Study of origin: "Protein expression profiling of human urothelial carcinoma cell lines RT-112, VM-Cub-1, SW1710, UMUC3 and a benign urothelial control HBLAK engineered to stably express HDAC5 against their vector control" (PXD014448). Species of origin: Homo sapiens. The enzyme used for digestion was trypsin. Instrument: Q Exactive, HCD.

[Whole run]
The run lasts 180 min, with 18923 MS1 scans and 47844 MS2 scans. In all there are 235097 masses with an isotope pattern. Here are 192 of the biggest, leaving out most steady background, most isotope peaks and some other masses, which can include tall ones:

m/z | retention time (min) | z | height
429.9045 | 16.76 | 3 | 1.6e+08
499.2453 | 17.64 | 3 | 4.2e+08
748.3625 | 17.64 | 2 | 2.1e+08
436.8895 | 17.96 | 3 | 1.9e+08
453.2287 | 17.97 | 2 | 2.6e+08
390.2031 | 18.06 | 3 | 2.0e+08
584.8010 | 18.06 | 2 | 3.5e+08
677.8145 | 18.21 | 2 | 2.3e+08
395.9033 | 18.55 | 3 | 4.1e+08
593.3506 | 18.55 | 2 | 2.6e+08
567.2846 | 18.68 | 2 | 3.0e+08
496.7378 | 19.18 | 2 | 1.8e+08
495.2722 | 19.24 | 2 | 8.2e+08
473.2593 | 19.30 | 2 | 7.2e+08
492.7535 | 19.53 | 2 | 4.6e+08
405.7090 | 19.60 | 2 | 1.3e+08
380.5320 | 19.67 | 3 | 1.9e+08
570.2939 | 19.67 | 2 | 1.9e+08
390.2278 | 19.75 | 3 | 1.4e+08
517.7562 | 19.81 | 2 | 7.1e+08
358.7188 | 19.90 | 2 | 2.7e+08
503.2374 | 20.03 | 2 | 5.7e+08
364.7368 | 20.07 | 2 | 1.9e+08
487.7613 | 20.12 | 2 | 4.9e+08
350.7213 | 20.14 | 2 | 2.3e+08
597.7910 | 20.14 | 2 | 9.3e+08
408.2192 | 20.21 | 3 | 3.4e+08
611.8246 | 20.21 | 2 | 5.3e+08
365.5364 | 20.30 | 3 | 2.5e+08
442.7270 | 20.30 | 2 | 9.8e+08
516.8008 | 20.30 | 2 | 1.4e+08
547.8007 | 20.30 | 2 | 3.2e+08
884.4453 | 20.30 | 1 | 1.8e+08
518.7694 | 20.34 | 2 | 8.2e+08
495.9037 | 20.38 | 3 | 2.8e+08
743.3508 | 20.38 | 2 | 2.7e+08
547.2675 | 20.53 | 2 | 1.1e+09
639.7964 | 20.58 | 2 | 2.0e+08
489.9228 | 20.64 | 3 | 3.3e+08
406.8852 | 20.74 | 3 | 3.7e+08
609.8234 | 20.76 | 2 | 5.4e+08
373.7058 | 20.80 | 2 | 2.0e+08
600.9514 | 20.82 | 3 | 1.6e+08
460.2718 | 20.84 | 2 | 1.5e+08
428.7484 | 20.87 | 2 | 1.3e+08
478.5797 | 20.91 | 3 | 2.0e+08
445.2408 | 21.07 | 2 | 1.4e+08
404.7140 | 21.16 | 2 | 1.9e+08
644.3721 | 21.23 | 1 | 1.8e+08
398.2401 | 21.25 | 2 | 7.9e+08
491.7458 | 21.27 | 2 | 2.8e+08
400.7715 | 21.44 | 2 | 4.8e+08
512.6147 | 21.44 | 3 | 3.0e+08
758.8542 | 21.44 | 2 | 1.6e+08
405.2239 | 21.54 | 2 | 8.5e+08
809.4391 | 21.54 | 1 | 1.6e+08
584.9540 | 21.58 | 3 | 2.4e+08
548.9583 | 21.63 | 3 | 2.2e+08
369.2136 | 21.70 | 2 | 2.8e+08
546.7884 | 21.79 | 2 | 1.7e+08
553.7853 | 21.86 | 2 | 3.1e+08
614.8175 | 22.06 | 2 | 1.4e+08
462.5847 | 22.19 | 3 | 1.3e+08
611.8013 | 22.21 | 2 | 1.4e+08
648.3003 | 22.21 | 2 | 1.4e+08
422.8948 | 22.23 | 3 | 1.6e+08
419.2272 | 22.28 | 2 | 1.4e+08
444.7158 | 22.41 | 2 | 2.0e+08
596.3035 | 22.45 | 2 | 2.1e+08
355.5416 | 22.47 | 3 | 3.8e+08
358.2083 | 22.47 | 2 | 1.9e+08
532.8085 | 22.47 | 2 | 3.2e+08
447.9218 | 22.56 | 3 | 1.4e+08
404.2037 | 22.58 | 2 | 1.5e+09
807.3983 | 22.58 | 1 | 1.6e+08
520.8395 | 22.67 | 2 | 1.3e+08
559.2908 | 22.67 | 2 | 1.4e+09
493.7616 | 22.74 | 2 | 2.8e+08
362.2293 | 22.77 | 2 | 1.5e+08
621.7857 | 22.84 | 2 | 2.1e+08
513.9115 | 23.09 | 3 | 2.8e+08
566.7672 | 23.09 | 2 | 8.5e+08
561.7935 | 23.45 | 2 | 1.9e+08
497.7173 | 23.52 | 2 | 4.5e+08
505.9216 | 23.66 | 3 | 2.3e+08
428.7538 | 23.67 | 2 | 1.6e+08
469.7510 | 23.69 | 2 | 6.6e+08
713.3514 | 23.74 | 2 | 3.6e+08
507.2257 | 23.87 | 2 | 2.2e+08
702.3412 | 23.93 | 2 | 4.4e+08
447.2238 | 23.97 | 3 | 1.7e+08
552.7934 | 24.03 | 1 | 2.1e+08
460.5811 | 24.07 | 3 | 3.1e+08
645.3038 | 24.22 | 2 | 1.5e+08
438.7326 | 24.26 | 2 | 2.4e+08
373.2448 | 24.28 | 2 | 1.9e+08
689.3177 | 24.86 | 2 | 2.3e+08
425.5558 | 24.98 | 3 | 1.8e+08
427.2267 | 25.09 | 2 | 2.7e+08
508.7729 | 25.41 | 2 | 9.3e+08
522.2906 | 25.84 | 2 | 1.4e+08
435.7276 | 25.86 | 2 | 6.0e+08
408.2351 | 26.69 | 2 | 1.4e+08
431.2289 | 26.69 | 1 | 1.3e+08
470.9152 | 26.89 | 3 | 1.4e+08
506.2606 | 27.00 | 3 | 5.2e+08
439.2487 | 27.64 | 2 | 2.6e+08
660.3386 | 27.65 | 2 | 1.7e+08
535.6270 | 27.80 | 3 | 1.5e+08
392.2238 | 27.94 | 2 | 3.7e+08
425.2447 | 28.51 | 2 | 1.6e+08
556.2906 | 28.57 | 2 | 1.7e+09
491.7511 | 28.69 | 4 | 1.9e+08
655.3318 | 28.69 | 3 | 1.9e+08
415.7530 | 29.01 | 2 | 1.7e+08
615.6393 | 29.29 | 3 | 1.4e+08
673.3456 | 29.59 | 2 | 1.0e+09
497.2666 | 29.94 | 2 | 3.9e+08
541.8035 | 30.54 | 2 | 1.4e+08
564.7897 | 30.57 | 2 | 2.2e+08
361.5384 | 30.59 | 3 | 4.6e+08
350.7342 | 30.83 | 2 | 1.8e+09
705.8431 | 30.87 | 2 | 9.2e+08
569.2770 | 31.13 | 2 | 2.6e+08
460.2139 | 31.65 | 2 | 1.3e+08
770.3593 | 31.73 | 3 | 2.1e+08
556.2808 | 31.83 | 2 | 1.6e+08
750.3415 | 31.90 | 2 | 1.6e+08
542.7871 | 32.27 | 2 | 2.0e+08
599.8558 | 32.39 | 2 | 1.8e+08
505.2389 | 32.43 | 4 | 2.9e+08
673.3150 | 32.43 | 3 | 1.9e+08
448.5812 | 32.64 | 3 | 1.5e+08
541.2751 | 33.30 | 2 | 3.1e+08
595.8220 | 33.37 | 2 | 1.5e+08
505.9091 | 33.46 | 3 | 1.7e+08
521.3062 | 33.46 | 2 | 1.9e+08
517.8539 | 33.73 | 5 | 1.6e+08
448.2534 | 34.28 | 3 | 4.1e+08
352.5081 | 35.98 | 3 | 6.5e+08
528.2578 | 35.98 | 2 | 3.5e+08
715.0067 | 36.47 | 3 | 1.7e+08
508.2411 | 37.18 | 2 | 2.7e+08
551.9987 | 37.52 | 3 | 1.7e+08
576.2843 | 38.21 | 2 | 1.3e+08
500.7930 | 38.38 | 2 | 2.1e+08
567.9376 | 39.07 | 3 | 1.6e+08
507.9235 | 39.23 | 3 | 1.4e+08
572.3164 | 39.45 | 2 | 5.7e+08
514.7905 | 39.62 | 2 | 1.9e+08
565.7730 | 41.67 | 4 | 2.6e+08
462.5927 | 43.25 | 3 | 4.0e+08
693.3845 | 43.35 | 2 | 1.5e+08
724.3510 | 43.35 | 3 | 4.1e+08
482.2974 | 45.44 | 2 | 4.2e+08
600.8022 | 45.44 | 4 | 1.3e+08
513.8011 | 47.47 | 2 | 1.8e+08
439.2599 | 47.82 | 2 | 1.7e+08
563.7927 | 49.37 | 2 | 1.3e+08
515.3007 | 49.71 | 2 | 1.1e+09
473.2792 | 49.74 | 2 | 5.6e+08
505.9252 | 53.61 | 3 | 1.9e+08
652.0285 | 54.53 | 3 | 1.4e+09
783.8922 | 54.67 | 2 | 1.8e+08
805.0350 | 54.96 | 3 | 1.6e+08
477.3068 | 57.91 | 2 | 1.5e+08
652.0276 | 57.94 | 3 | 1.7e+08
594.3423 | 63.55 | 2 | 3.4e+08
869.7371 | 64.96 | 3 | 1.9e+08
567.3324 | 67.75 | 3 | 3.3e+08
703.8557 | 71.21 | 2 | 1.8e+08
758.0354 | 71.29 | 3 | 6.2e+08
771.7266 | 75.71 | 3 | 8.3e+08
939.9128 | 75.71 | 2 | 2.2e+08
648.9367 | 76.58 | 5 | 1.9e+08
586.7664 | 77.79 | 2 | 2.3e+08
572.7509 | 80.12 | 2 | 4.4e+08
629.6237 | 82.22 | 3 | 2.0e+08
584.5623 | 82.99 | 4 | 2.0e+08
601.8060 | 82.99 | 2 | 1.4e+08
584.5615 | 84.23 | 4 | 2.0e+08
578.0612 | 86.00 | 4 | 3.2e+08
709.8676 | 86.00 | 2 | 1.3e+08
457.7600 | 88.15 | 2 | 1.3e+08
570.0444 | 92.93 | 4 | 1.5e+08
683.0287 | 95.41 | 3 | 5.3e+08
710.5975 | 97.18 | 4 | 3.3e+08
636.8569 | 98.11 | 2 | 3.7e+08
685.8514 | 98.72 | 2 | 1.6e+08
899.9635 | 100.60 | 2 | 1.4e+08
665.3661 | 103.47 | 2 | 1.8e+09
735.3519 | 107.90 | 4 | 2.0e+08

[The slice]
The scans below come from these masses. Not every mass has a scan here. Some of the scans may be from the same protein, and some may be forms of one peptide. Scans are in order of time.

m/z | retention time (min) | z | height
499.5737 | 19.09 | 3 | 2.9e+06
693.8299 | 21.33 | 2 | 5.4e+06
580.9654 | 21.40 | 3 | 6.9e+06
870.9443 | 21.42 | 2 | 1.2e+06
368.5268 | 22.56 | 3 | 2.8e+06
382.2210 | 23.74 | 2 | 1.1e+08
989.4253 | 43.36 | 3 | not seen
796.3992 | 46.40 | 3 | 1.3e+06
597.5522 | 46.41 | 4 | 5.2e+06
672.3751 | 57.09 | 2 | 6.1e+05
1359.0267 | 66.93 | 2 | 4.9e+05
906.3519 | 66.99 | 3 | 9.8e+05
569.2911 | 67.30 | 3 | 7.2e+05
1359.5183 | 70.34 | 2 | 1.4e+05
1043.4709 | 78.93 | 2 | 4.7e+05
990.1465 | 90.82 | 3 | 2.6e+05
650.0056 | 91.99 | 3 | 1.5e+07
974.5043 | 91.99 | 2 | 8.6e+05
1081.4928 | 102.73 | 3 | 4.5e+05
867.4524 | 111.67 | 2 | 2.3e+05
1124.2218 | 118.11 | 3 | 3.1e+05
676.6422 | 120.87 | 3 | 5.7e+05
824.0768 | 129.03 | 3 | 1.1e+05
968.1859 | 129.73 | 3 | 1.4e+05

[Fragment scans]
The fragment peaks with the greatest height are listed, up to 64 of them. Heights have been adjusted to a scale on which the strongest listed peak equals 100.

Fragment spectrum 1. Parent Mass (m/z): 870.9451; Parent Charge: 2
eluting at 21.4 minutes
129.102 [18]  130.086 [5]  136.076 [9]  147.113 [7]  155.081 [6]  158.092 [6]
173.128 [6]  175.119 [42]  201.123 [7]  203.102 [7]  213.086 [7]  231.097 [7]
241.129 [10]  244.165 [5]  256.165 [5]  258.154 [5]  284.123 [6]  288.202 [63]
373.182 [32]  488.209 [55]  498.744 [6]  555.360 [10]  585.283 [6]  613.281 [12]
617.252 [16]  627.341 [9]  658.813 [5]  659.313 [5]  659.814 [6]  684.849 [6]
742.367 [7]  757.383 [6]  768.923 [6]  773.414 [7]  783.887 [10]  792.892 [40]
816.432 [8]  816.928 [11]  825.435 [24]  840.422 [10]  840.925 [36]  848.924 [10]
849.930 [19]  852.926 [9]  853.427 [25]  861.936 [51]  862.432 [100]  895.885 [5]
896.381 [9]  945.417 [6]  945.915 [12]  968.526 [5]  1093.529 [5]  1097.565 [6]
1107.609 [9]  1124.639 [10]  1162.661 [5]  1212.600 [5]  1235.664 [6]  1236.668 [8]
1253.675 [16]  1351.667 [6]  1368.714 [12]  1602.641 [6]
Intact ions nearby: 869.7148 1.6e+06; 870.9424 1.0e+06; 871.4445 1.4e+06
Putative peptide: TRDDEPVC[+57.0215]GRPLGIR
Confidence: 0.99
Runners-up: none
Marked peaks:
precursor-NH3++: 862.432
y2: 288.202
b4: 488.209
precursor-H2O++: 861.936
y1: 175.119
b3: 373.182
b5: 617.252
y11: 1253.675
y12: 1368.714
y5: 555.360
b2-NH3: 241.129
y10: 1124.639
b14++: 783.887
y11++: 627.341
y10-NH3: 1107.609
y11-H2O 13C: 1236.668
y13++: 742.367
y12-NH3: 1351.667
y12++: 684.849
y1-NH3: 158.092
y11-H2O: 1235.664
b2: 258.154

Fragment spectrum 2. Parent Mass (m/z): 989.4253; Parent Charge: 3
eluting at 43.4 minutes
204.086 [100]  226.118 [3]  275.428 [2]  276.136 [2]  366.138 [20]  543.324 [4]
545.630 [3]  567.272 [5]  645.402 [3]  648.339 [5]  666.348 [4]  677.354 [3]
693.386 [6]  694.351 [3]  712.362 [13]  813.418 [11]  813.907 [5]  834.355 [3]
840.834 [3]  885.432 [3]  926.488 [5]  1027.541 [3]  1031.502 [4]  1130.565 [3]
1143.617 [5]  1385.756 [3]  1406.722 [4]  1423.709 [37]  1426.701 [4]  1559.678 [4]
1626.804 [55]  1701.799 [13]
Putative peptide: AGPN[+1540.5285]GTLFVADAYK isolated at M+2
Confidence: 0.90
Runners-up: none
Marked peaks:
HexNAc oxonium: 204.086
Y1: 1626.804
Y0: 1423.709
HexHexNAc oxonium: 366.138
Y0++: 712.362
y7: 813.418
y12++: 648.339
y5: 567.272
Y1++: 813.907
y8: 926.488
y6: 666.348
y9: 1027.541
b3: 226.118

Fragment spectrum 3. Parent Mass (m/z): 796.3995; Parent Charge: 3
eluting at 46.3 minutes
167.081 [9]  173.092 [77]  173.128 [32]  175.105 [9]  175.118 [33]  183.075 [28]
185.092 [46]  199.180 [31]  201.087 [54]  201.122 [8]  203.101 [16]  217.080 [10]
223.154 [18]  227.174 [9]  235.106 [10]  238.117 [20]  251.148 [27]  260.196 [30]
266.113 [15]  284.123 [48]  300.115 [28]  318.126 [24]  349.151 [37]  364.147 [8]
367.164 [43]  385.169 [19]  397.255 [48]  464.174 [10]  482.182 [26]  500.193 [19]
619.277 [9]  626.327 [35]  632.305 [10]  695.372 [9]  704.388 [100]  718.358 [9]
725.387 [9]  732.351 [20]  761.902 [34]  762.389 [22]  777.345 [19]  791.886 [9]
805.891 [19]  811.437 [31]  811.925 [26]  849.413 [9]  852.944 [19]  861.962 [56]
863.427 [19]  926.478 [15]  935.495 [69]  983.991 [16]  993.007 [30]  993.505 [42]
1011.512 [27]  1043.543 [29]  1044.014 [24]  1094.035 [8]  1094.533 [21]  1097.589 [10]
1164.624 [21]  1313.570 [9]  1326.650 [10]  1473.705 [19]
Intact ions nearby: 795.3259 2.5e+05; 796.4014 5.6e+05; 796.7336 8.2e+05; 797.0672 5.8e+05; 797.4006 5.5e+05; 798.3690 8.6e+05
Putative peptide: EATTDFTVDSRPLTQVGGDHIK
Confidence: 0.99
Runners-up: none
Marked peaks:
y13++: 704.388
a2: 173.092
y17++: 935.495
y16++: 861.962
b2: 201.087
b3-H2O: 284.123
y3: 397.255
int(TT-H2O): 185.092
y18++ 13C: 993.505
y6: 626.327
y14++: 761.902
int(TV-CO): 173.128
y15++: 811.437
y18++: 993.007
y2: 260.196
b2-H2O: 183.075
int(HI): 251.148
int(TTD): 318.126
b5-H2O: 500.193
b4-H2O: 385.169
int(HI-CO): 223.154
int(TT): 203.101
int(TD): 217.080
y7: 725.387
int(TV): 201.122
int(TDF): 364.147

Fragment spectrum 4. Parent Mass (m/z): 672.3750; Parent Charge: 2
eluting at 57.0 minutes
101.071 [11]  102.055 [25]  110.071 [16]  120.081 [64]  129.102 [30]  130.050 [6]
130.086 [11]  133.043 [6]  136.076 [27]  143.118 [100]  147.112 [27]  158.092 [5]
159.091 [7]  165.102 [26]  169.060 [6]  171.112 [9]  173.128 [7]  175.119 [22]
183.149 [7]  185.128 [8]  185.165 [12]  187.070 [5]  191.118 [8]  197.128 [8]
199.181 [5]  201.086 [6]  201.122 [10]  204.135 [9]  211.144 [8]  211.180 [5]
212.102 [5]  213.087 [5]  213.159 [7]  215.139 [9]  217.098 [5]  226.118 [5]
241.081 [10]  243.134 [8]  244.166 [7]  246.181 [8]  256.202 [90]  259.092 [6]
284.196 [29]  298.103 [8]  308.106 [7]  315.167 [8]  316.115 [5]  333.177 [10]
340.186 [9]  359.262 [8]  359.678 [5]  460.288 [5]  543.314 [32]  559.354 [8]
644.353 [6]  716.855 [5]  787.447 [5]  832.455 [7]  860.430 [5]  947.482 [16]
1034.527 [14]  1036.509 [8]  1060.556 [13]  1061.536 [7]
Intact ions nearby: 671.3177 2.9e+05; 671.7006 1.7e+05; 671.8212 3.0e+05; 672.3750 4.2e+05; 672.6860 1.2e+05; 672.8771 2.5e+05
Putative peptide: [+57.0215]-LLLSSETPIEGK
Confidence: 0.85
Runners-up: none
Marked peaks:
a1: 143.118
a2: 256.202
y5: 543.314
y1-H2O: 129.102
b2: 284.196
y1: 147.112
E immonium: 102.055
y9: 947.482
y10: 1060.556
y1-NH3: 130.086
y3: 333.177
int(LS): 201.122
int(IE-CO): 215.139
b1: 171.112
y2: 204.135
int(PIE): 340.186
y3-H2O: 315.167
int(IE): 243.134
int(PI): 211.144
int(PI-CO): 183.149
int(LS-CO): 173.128
y6: 644.353
int(EG-H2O): 169.060
y8: 860.430
int(EG): 187.070

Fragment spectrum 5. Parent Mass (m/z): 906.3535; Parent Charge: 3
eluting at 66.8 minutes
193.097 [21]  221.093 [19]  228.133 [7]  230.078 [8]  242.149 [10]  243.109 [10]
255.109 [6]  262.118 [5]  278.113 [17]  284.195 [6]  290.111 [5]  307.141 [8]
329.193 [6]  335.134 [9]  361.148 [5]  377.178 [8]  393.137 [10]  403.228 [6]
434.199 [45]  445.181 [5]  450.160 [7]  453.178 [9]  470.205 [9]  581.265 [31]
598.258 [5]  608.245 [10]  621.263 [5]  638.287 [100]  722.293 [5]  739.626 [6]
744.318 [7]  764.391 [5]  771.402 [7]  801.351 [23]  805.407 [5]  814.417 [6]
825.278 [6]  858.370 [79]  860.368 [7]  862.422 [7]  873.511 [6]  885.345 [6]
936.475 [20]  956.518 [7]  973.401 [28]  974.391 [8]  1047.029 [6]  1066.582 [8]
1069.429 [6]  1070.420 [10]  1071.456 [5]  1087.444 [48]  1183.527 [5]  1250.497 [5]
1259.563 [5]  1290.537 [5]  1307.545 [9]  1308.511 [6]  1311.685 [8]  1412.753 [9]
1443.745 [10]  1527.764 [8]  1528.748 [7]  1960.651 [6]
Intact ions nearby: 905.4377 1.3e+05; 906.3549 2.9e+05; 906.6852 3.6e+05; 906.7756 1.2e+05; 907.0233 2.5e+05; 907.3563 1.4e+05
Putative peptide: GAYGGGYGGYDDYNGYNDGYGFGSDR
Confidence: 0.90
Runners-up: none
Marked peaks:
y6: 638.287
y8: 858.370
y10: 1087.444
y4: 434.199
y5: 581.265
y9: 973.401
y7: 801.351
int(YG-CO): 193.097
int(YG): 221.093
int(YN): 278.113
b7-H2O: 608.245
y10-NH3: 1070.420
int(DYN): 393.137
int(YNG): 335.134
y12: 1307.545
y3: 377.178
int(ND): 230.078
int(DYNG): 450.160
y10-H2O: 1069.429
b10-H2O: 885.345
y11: 1250.497
y6-NH3: 621.263
b9-H2O: 722.293
int(GFG): 262.118
b6-H2O: 445.181

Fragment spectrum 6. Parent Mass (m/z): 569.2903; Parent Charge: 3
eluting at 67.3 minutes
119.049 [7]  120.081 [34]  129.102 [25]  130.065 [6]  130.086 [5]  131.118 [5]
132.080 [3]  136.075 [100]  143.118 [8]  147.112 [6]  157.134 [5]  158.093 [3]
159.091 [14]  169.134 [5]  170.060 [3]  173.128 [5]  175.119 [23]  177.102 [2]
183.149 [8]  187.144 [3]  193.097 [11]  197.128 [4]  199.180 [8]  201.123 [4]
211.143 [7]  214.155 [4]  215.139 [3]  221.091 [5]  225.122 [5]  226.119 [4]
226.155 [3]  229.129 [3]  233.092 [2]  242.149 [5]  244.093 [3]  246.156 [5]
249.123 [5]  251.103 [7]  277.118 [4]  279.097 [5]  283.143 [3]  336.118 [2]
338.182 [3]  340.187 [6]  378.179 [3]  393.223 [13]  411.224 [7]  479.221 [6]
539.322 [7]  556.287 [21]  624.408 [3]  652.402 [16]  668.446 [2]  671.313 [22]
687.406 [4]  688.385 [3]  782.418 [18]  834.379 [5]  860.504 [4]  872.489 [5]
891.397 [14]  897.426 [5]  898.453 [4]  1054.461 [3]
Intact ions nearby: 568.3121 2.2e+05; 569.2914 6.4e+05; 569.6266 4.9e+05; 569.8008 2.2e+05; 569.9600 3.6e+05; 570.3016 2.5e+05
Putative peptide: KPLEALYGYDYFAR
Confidence: 0.99
Runners-up: none
Marked peaks:
Y immonium: 136.075
F immonium: 120.081
y1: 175.119
y5: 671.313
y4: 556.287
b6: 652.402
y7: 891.397
y3: 393.223
int(YG-CO): 193.097
int(PL-CO): 183.149
int(PLEA): 411.224
int(PL): 211.143
b5: 539.322
int(YD-CO): 251.103
int(PLE): 340.187
y2: 246.156
int(YG): 221.091
int(YD): 279.097
y6: 834.379
b8: 872.489
y1-NH3: 158.093
b2: 226.155
y8: 1054.461
y2-NH3: 229.129
a6: 624.408
int(GYD): 336.118

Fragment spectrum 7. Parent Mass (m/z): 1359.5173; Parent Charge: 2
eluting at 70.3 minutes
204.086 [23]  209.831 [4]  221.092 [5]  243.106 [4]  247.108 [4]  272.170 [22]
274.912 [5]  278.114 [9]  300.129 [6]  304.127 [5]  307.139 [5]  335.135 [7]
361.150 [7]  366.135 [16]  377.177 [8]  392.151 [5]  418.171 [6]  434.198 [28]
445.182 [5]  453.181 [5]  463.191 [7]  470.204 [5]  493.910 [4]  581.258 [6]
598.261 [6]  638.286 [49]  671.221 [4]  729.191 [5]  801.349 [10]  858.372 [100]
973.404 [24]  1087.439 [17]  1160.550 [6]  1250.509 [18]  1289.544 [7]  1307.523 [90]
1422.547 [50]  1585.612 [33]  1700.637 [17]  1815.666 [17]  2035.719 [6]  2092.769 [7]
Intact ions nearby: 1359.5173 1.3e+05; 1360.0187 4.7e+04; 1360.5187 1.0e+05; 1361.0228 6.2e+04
Compared with scan 5, this peptide measures about 0.98 Da heavier. Shared peaks include scan 5's y4, y6, y7, y8, y9, y10, y11 and y12.
Putative peptide: GAYGGGYGGYDDYN[+0.9840]GYNDGYGFGSDR
Confidence: 0.99
Runners-up: none
Marked peaks:
y8: 858.372
y12: 1307.523
y13: 1422.547
y6: 638.286
y14: 1585.612
y4: 434.198
y9: 973.404
y11: 1250.509
y10: 1087.439
y15: 1700.637
y16: 1815.666
y7: 801.349
int(YN): 278.114
y3: 377.177
b6: 463.191
y19: 2092.769
int(GYN): 335.135
b6-H2O: 445.182
int(YG): 221.092

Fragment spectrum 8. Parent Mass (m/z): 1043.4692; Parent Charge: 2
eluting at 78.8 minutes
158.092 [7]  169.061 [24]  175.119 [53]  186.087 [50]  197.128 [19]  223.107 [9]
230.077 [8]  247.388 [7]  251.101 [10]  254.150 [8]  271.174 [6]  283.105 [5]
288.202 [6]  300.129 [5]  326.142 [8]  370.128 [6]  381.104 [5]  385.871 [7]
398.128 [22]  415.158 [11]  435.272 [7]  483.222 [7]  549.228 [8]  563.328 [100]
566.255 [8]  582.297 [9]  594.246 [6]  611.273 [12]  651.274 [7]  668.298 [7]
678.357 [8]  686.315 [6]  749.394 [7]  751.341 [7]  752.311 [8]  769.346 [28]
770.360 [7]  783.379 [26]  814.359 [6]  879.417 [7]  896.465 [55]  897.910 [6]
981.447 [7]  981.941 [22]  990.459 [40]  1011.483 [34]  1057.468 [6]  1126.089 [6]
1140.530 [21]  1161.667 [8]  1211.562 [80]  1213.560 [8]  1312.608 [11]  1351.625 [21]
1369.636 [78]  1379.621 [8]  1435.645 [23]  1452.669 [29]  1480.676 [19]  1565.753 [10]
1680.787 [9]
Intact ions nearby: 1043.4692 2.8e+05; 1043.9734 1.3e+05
Putative peptide: [+42.0106]-GQNDLM[+15.9949]GTAEDFADQFLR
Confidence: 0.90
Runners-up: none
Marked peaks:
y4: 563.328
y10: 1211.562
y12: 1369.636
y7: 896.465
y1: 175.119
y8: 1011.483
y13-CH4SO: 1452.669
y9: 1140.530
y12-H2O: 1351.625
y11: 1312.608
y14-CH4SO: 1565.753
y15-CH4SO: 1680.787
int(ND): 230.077
y5: 678.357
y1-NH3: 158.092
y3: 435.272
y6: 749.394
y2-NH3: 271.174
y2: 288.202

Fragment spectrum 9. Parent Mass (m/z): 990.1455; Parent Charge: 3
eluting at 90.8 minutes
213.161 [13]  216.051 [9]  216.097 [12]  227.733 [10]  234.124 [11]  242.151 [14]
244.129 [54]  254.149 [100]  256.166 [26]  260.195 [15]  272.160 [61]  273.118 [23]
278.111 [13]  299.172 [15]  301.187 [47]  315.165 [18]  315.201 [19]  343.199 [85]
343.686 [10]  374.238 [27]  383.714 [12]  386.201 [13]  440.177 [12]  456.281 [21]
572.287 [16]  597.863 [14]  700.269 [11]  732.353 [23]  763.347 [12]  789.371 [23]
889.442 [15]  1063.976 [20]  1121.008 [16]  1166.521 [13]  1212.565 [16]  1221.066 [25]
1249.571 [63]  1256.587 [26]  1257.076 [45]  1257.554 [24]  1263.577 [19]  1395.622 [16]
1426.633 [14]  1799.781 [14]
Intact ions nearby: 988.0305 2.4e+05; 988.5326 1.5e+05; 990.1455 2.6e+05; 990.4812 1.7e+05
Putative peptide: VTAAIASNIWAAYDRN[+0.9840]GNQAFNEDNLK isolated at M+1
Confidence: 0.75
Runners-up: VTAAIASNIWAAYDRNGN[+0.9840]QAFNEDNLK isolated at M+1 (confidence 0.10)
Marked peaks under the best match:
b3-H2O: 254.149
b4: 343.199
y11: 1249.571
b3: 272.160
int(TAA): 244.129
y3: 374.238
y22++: 1256.587
int(AAI): 256.166
y21++: 1221.066
int(ASN): 273.118
y6: 732.353
b5: 456.281
y18++: 1063.976
a4: 315.201
int(SNI): 315.165
y21-NH3++: 1212.565
y2: 260.195
int(IASN): 386.201

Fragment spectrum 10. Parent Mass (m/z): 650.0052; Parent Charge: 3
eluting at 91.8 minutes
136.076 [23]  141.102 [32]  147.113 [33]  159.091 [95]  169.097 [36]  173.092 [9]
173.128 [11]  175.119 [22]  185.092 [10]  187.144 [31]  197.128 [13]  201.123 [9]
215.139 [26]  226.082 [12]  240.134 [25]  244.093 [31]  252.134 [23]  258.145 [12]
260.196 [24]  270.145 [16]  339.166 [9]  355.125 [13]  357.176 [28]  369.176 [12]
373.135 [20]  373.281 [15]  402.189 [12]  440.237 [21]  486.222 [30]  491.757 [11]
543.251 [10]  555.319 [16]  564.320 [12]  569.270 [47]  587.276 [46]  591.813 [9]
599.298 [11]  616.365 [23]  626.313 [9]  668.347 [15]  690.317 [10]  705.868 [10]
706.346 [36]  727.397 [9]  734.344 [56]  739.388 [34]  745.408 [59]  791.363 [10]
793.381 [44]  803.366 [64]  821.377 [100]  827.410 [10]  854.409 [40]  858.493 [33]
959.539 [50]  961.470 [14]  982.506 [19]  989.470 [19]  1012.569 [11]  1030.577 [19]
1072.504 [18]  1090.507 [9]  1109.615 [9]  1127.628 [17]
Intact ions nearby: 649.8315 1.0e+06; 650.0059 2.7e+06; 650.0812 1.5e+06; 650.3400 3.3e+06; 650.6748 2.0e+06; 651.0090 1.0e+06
Putative peptide: DRDVTFSPATIENELIK
Confidence: 0.99
Runners-up: none
Marked peaks:
b7: 821.377
b7-H2O: 803.366
y6: 745.408
b6: 734.344
y8: 959.539
b5-H2O: 569.270
b5: 587.276
a7: 793.381
int(PA): 169.097
a6: 706.346
y7: 858.493
y1: 147.113
int(PA-CO): 141.102
int(EN): 244.093
y3++: 187.144
int(IENE): 486.222
int(IEN): 357.176
int(TI): 215.139
y2: 260.196
y5: 616.365
int(PAT-H2O): 252.134
int(ENE): 373.135
y9: 1030.577
b9: 989.470
b10-H2O: 1072.504
y10: 1127.628
int(PAT): 270.145
y3: 373.281
a9: 961.470
int(TI-H2O): 197.128
int(ENE-H2O): 355.125
b7-H2O++: 402.189
y10++: 564.320
int(EN-H2O): 226.082
int(VT-CO): 173.128
y9-H2O: 1012.569
int(SP): 185.092
y10-H2O: 1109.615
int(VT): 201.123
b10: 1090.507
y6-H2O: 727.397
int(IEN-H2O): 339.166
int(AT): 173.092
int(PATIEN): 626.313

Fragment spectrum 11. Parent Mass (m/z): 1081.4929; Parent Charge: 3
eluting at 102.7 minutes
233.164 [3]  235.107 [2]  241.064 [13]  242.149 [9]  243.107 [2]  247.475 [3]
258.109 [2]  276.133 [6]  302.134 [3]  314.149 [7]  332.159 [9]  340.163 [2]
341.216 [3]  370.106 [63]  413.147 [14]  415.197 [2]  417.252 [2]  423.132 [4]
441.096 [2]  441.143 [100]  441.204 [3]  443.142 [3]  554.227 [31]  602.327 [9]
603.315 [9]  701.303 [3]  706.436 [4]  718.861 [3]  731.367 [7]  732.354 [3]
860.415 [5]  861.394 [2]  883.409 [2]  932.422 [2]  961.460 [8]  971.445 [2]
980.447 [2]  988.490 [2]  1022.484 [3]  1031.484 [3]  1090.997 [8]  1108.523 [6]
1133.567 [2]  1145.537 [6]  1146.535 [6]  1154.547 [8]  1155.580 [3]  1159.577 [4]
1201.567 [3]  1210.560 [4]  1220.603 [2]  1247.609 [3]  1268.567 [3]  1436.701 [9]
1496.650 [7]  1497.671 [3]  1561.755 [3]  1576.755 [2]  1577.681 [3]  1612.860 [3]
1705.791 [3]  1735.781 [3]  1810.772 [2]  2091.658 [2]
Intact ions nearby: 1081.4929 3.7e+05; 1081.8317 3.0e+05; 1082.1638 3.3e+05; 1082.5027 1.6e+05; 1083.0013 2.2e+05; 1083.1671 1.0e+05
Putative peptide: IQVFDKDTGEWLGAWNNC[+57.0215]FTEEGPSSVR
Confidence: 0.90
Runners-up: none
Marked peaks:
b5: 603.315
b2: 242.149
y6: 602.327
y9: 961.460
y13: 1496.650
y7: 731.367
y10: 1108.523
y8: 860.415
y11: 1268.567
b3: 341.216
y15-H2O: 1735.781
y16: 1810.772
b10: 1133.567

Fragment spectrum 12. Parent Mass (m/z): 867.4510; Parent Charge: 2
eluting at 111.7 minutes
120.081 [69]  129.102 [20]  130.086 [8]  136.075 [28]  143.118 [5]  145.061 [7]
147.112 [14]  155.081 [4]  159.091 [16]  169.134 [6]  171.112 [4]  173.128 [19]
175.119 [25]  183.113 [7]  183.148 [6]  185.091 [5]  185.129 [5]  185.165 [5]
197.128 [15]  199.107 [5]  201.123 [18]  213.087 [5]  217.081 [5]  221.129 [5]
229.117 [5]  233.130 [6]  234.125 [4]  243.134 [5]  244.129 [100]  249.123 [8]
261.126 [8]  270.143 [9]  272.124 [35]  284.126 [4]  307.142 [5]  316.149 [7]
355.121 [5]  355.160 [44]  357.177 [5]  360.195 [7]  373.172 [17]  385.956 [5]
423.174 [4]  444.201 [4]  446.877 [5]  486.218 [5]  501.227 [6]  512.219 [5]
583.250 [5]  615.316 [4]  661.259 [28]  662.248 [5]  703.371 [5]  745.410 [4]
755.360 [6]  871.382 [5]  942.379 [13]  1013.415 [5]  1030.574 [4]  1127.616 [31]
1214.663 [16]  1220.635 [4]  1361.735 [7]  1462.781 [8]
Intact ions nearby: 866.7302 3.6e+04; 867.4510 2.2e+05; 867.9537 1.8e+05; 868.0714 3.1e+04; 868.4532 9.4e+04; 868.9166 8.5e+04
Compared with scan 10, the neutral mass is about 214.11 Da lighter. Recurring here: that scan's y1, y6, y9 and y10. Shifted by that mass: scan 10's b5 to 373.172 (b3 here).
Putative peptide: [+57.0215]-DVTFSPATIENELIK
Confidence: 0.70
Runners-up: none
Marked peaks:
a2: 244.129
F immonium: 120.081
b3-H2O: 355.160
b2: 272.124
y10: 1127.616
y1-H2O: 129.102
int(VT-CO): 173.128
int(VT): 201.123
b3: 373.172
y11: 1214.663
y1: 147.112
int(PAT): 270.143
y1-NH3: 130.086
y13: 1462.781
int(TF): 249.123
a1: 145.061
y12: 1361.735
int(VT-H2O): 183.113
int(IEN): 357.177
int(IE): 243.134
int(SP): 185.091
int(IENE): 486.218
int(TF-CO): 221.129
y6: 745.410
y9: 1030.574

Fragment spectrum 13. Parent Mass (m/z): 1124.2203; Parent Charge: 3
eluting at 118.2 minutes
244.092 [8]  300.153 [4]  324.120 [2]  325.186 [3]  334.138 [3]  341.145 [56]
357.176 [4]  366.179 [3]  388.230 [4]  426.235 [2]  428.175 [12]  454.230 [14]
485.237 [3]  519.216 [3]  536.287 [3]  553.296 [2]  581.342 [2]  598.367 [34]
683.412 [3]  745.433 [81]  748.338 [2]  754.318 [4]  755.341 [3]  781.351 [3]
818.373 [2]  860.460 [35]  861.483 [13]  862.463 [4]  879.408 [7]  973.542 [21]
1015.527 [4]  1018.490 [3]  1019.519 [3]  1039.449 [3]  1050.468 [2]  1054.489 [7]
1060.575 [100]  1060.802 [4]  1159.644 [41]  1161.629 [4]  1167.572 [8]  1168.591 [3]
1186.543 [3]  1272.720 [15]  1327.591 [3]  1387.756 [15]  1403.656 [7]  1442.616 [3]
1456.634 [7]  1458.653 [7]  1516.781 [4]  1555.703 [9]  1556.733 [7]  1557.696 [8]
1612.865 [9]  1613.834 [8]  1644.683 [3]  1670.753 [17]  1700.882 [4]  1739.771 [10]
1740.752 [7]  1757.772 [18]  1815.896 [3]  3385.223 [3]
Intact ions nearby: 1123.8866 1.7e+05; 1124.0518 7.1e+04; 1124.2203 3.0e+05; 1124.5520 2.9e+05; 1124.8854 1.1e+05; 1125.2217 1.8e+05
Putative peptide: LGEGQFGEVHLC[+57.0215]EVDSPQ[+0.9840]DLVSLDFPLNVR
Confidence: 0.55
Runners-up: LGEGQFGEVHLC[+57.0215]EVDSPQDLVSLDFPLNVR isolated at M+1 (confidence 0.45)
A deamidated peptide is hard to tell from a heavier isotope of the unmodified one.
Marked peaks under the best match:
y9: 1060.575
y6: 745.433
y10: 1159.644
y7: 860.460
y5: 598.367
y8: 973.542
b16: 1757.772
b15: 1670.753
y12: 1387.756
y11: 1272.720
b16-H2O: 1739.771
b14: 1555.703
int(GEG): 244.092
b11: 1167.572
y14: 1613.834
b16-NH3: 1740.752
b13: 1456.634
b10: 1054.489
b16++: 879.408
y15: 1700.882
b4: 357.176
b3: 300.153
y13: 1516.781
y3: 388.230
int(PLN): 325.186
b12: 1327.591
b5: 485.237
int(EVH): 366.179
y16: 1815.896
int(FGE): 334.138
b8: 818.373
y5-NH3: 581.342

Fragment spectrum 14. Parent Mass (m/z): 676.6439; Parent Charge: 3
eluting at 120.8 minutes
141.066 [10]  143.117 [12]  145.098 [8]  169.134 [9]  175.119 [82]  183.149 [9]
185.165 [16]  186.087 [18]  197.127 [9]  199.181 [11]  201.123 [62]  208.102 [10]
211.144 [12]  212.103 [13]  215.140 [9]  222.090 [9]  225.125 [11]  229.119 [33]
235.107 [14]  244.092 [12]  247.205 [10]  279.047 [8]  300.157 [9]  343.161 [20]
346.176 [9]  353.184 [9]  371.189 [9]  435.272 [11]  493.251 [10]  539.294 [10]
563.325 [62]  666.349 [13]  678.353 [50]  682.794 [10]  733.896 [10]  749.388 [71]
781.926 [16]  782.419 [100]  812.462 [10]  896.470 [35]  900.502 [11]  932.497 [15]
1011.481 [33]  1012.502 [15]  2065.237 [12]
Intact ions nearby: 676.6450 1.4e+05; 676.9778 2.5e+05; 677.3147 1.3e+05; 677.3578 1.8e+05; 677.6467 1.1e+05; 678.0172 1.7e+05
Relative to scan 8, this peptide measures about 58.01 Da lighter. Shared peaks include that scan's y1, y3, y4, y5, y6, y7 and y8.
Putative peptide: GQNDLMGTAEDFADQFLR
Confidence: 0.90
Runners-up: none
Marked peaks:
y1: 175.119
y6: 749.388
y4: 563.325
y5: 678.353
y7: 896.470
y8: 1011.481
int(NDL): 343.161
b2: 186.087
y3: 435.272

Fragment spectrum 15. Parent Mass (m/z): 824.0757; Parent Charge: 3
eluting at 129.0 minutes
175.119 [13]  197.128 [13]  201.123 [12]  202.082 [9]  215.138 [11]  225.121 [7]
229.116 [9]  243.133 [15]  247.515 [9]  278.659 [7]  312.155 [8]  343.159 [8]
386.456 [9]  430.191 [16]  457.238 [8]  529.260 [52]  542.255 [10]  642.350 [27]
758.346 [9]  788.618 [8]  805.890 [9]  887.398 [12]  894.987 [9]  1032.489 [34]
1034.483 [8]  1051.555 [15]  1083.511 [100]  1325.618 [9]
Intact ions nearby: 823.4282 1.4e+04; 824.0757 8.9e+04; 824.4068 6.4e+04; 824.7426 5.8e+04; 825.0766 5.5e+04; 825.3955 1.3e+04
Putative peptide: [+57.0215]-SGVEVLFNELEIPVEEYSFGR
Confidence: 0.75
Runners-up: none
Marked peaks:
y9: 1083.511
b5: 529.260
b9: 1032.489
b6: 642.350
b4: 430.191
int(EL): 243.133
int(PV): 197.128
y1: 175.119
y7: 887.398
int(VE-CO): 201.123
int(EL-CO): 215.138
y9++: 542.255
b2: 202.082
y11: 1325.618
int(VE): 229.116
y6: 758.346
int(EL-H2O): 225.121

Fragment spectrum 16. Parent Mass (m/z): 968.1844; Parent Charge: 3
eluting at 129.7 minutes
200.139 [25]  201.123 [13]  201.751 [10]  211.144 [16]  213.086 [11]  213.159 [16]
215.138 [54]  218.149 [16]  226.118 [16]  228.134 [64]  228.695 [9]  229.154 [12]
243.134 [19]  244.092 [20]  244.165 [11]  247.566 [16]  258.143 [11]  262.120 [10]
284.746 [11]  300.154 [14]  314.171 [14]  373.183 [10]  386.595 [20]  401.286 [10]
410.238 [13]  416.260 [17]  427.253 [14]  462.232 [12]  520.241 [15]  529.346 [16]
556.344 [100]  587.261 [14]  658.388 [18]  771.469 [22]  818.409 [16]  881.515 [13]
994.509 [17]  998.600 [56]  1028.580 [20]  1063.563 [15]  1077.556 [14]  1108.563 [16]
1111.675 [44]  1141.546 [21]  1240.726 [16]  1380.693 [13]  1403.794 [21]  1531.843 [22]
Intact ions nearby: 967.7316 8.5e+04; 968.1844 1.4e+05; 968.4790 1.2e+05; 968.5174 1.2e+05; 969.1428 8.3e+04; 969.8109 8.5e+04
Putative peptide: TLFKEDFINYVQYEINLLELIQR isolated at M+1
Confidence: 0.99
Runners-up: none
Marked peaks:
y9++: 556.344
int(IN): 228.134
y8: 998.600
b2: 215.138
y9: 1111.675
int(IN-CO): 200.139
y6: 771.469
y12: 1531.843
y11: 1403.794
int(EI): 243.134
y5: 658.388
y3: 416.260
b8: 994.509
y4: 529.346
b9: 1108.563
y10: 1240.726
int(FKED): 520.241
int(KE): 258.143

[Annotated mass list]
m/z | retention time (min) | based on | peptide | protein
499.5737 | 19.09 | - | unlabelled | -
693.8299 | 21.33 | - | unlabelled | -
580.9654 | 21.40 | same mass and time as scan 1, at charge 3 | TRDDEPVC[+57.0215]GRPLGIR | APMAP
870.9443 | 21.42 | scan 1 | TRDDEPVC[+57.0215]GRPLGIR | APMAP
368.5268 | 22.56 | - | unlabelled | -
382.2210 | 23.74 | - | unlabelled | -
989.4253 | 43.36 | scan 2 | AGPN[+1540.5285]GTLFVADAYK isolated at M+2 | APMAP
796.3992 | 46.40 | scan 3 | EATTDFTVDSRPLTQVGGDHIK | FLNB
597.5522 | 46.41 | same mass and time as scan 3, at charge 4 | EATTDFTVDSRPLTQVGGDHIK | FLNB
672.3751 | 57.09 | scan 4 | [+57.0215]-LLLSSETPIEGK | APMAP
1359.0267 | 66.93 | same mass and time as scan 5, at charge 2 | GAYGGGYGGYDDYNGYNDGYGFGSDR | HNRNPH1
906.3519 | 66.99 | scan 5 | GAYGGGYGGYDDYNGYNDGYGFGSDR | HNRNPH1
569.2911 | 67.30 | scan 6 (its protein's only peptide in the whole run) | KPLEALYGYDYFAR | BPHL (rests on one peptide)
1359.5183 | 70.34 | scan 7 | GAYGGGYGGYDDYN[+0.9840]GYNDGYGFGSDR | HNRNPH1
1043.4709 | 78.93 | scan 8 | [+42.0106]-GQNDLM[+15.9949]GTAEDFADQFLR | SURF4
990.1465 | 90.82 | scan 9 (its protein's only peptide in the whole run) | VTAAIASNIWAAYDRN[+0.9840]GNQAFNEDNLK isolated at M+1 (uncertain) | LAMTOR2 (rests on one peptide)
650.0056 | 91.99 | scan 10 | DRDVTFSPATIENELIK | MANF
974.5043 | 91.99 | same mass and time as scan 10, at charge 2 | DRDVTFSPATIENELIK | MANF
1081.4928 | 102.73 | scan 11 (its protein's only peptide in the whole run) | IQVFDKDTGEWLGAWNNC[+57.0215]FTEEGPSSVR | NHLRC3 (rests on one peptide)
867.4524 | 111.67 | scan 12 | [+57.0215]-DVTFSPATIENELIK (uncertain) | MANF, if the peptide is right
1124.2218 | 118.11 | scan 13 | LGEGQFGEVHLC[+57.0215]EVDSPQ[+0.9840]DLVSLDFPLNVR (uncertain) | DDR1
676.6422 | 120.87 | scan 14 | GQNDLMGTAEDFADQFLR | SURF4
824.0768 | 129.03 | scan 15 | [+57.0215]-SGVEVLFNELEIPVEEYSFGR (uncertain) | MYO1B, if the peptide is right
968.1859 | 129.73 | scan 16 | TLFKEDFINYVQYEINLLELIQR isolated at M+1 | UTP6

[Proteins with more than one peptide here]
- Scans 1, 2 and 4: 3 peptides of Adipocyte plasma membrane-associated protein (APMAP, Q9HDC9). These scans cover residues 142-170 and 184-195 of its 416 residues.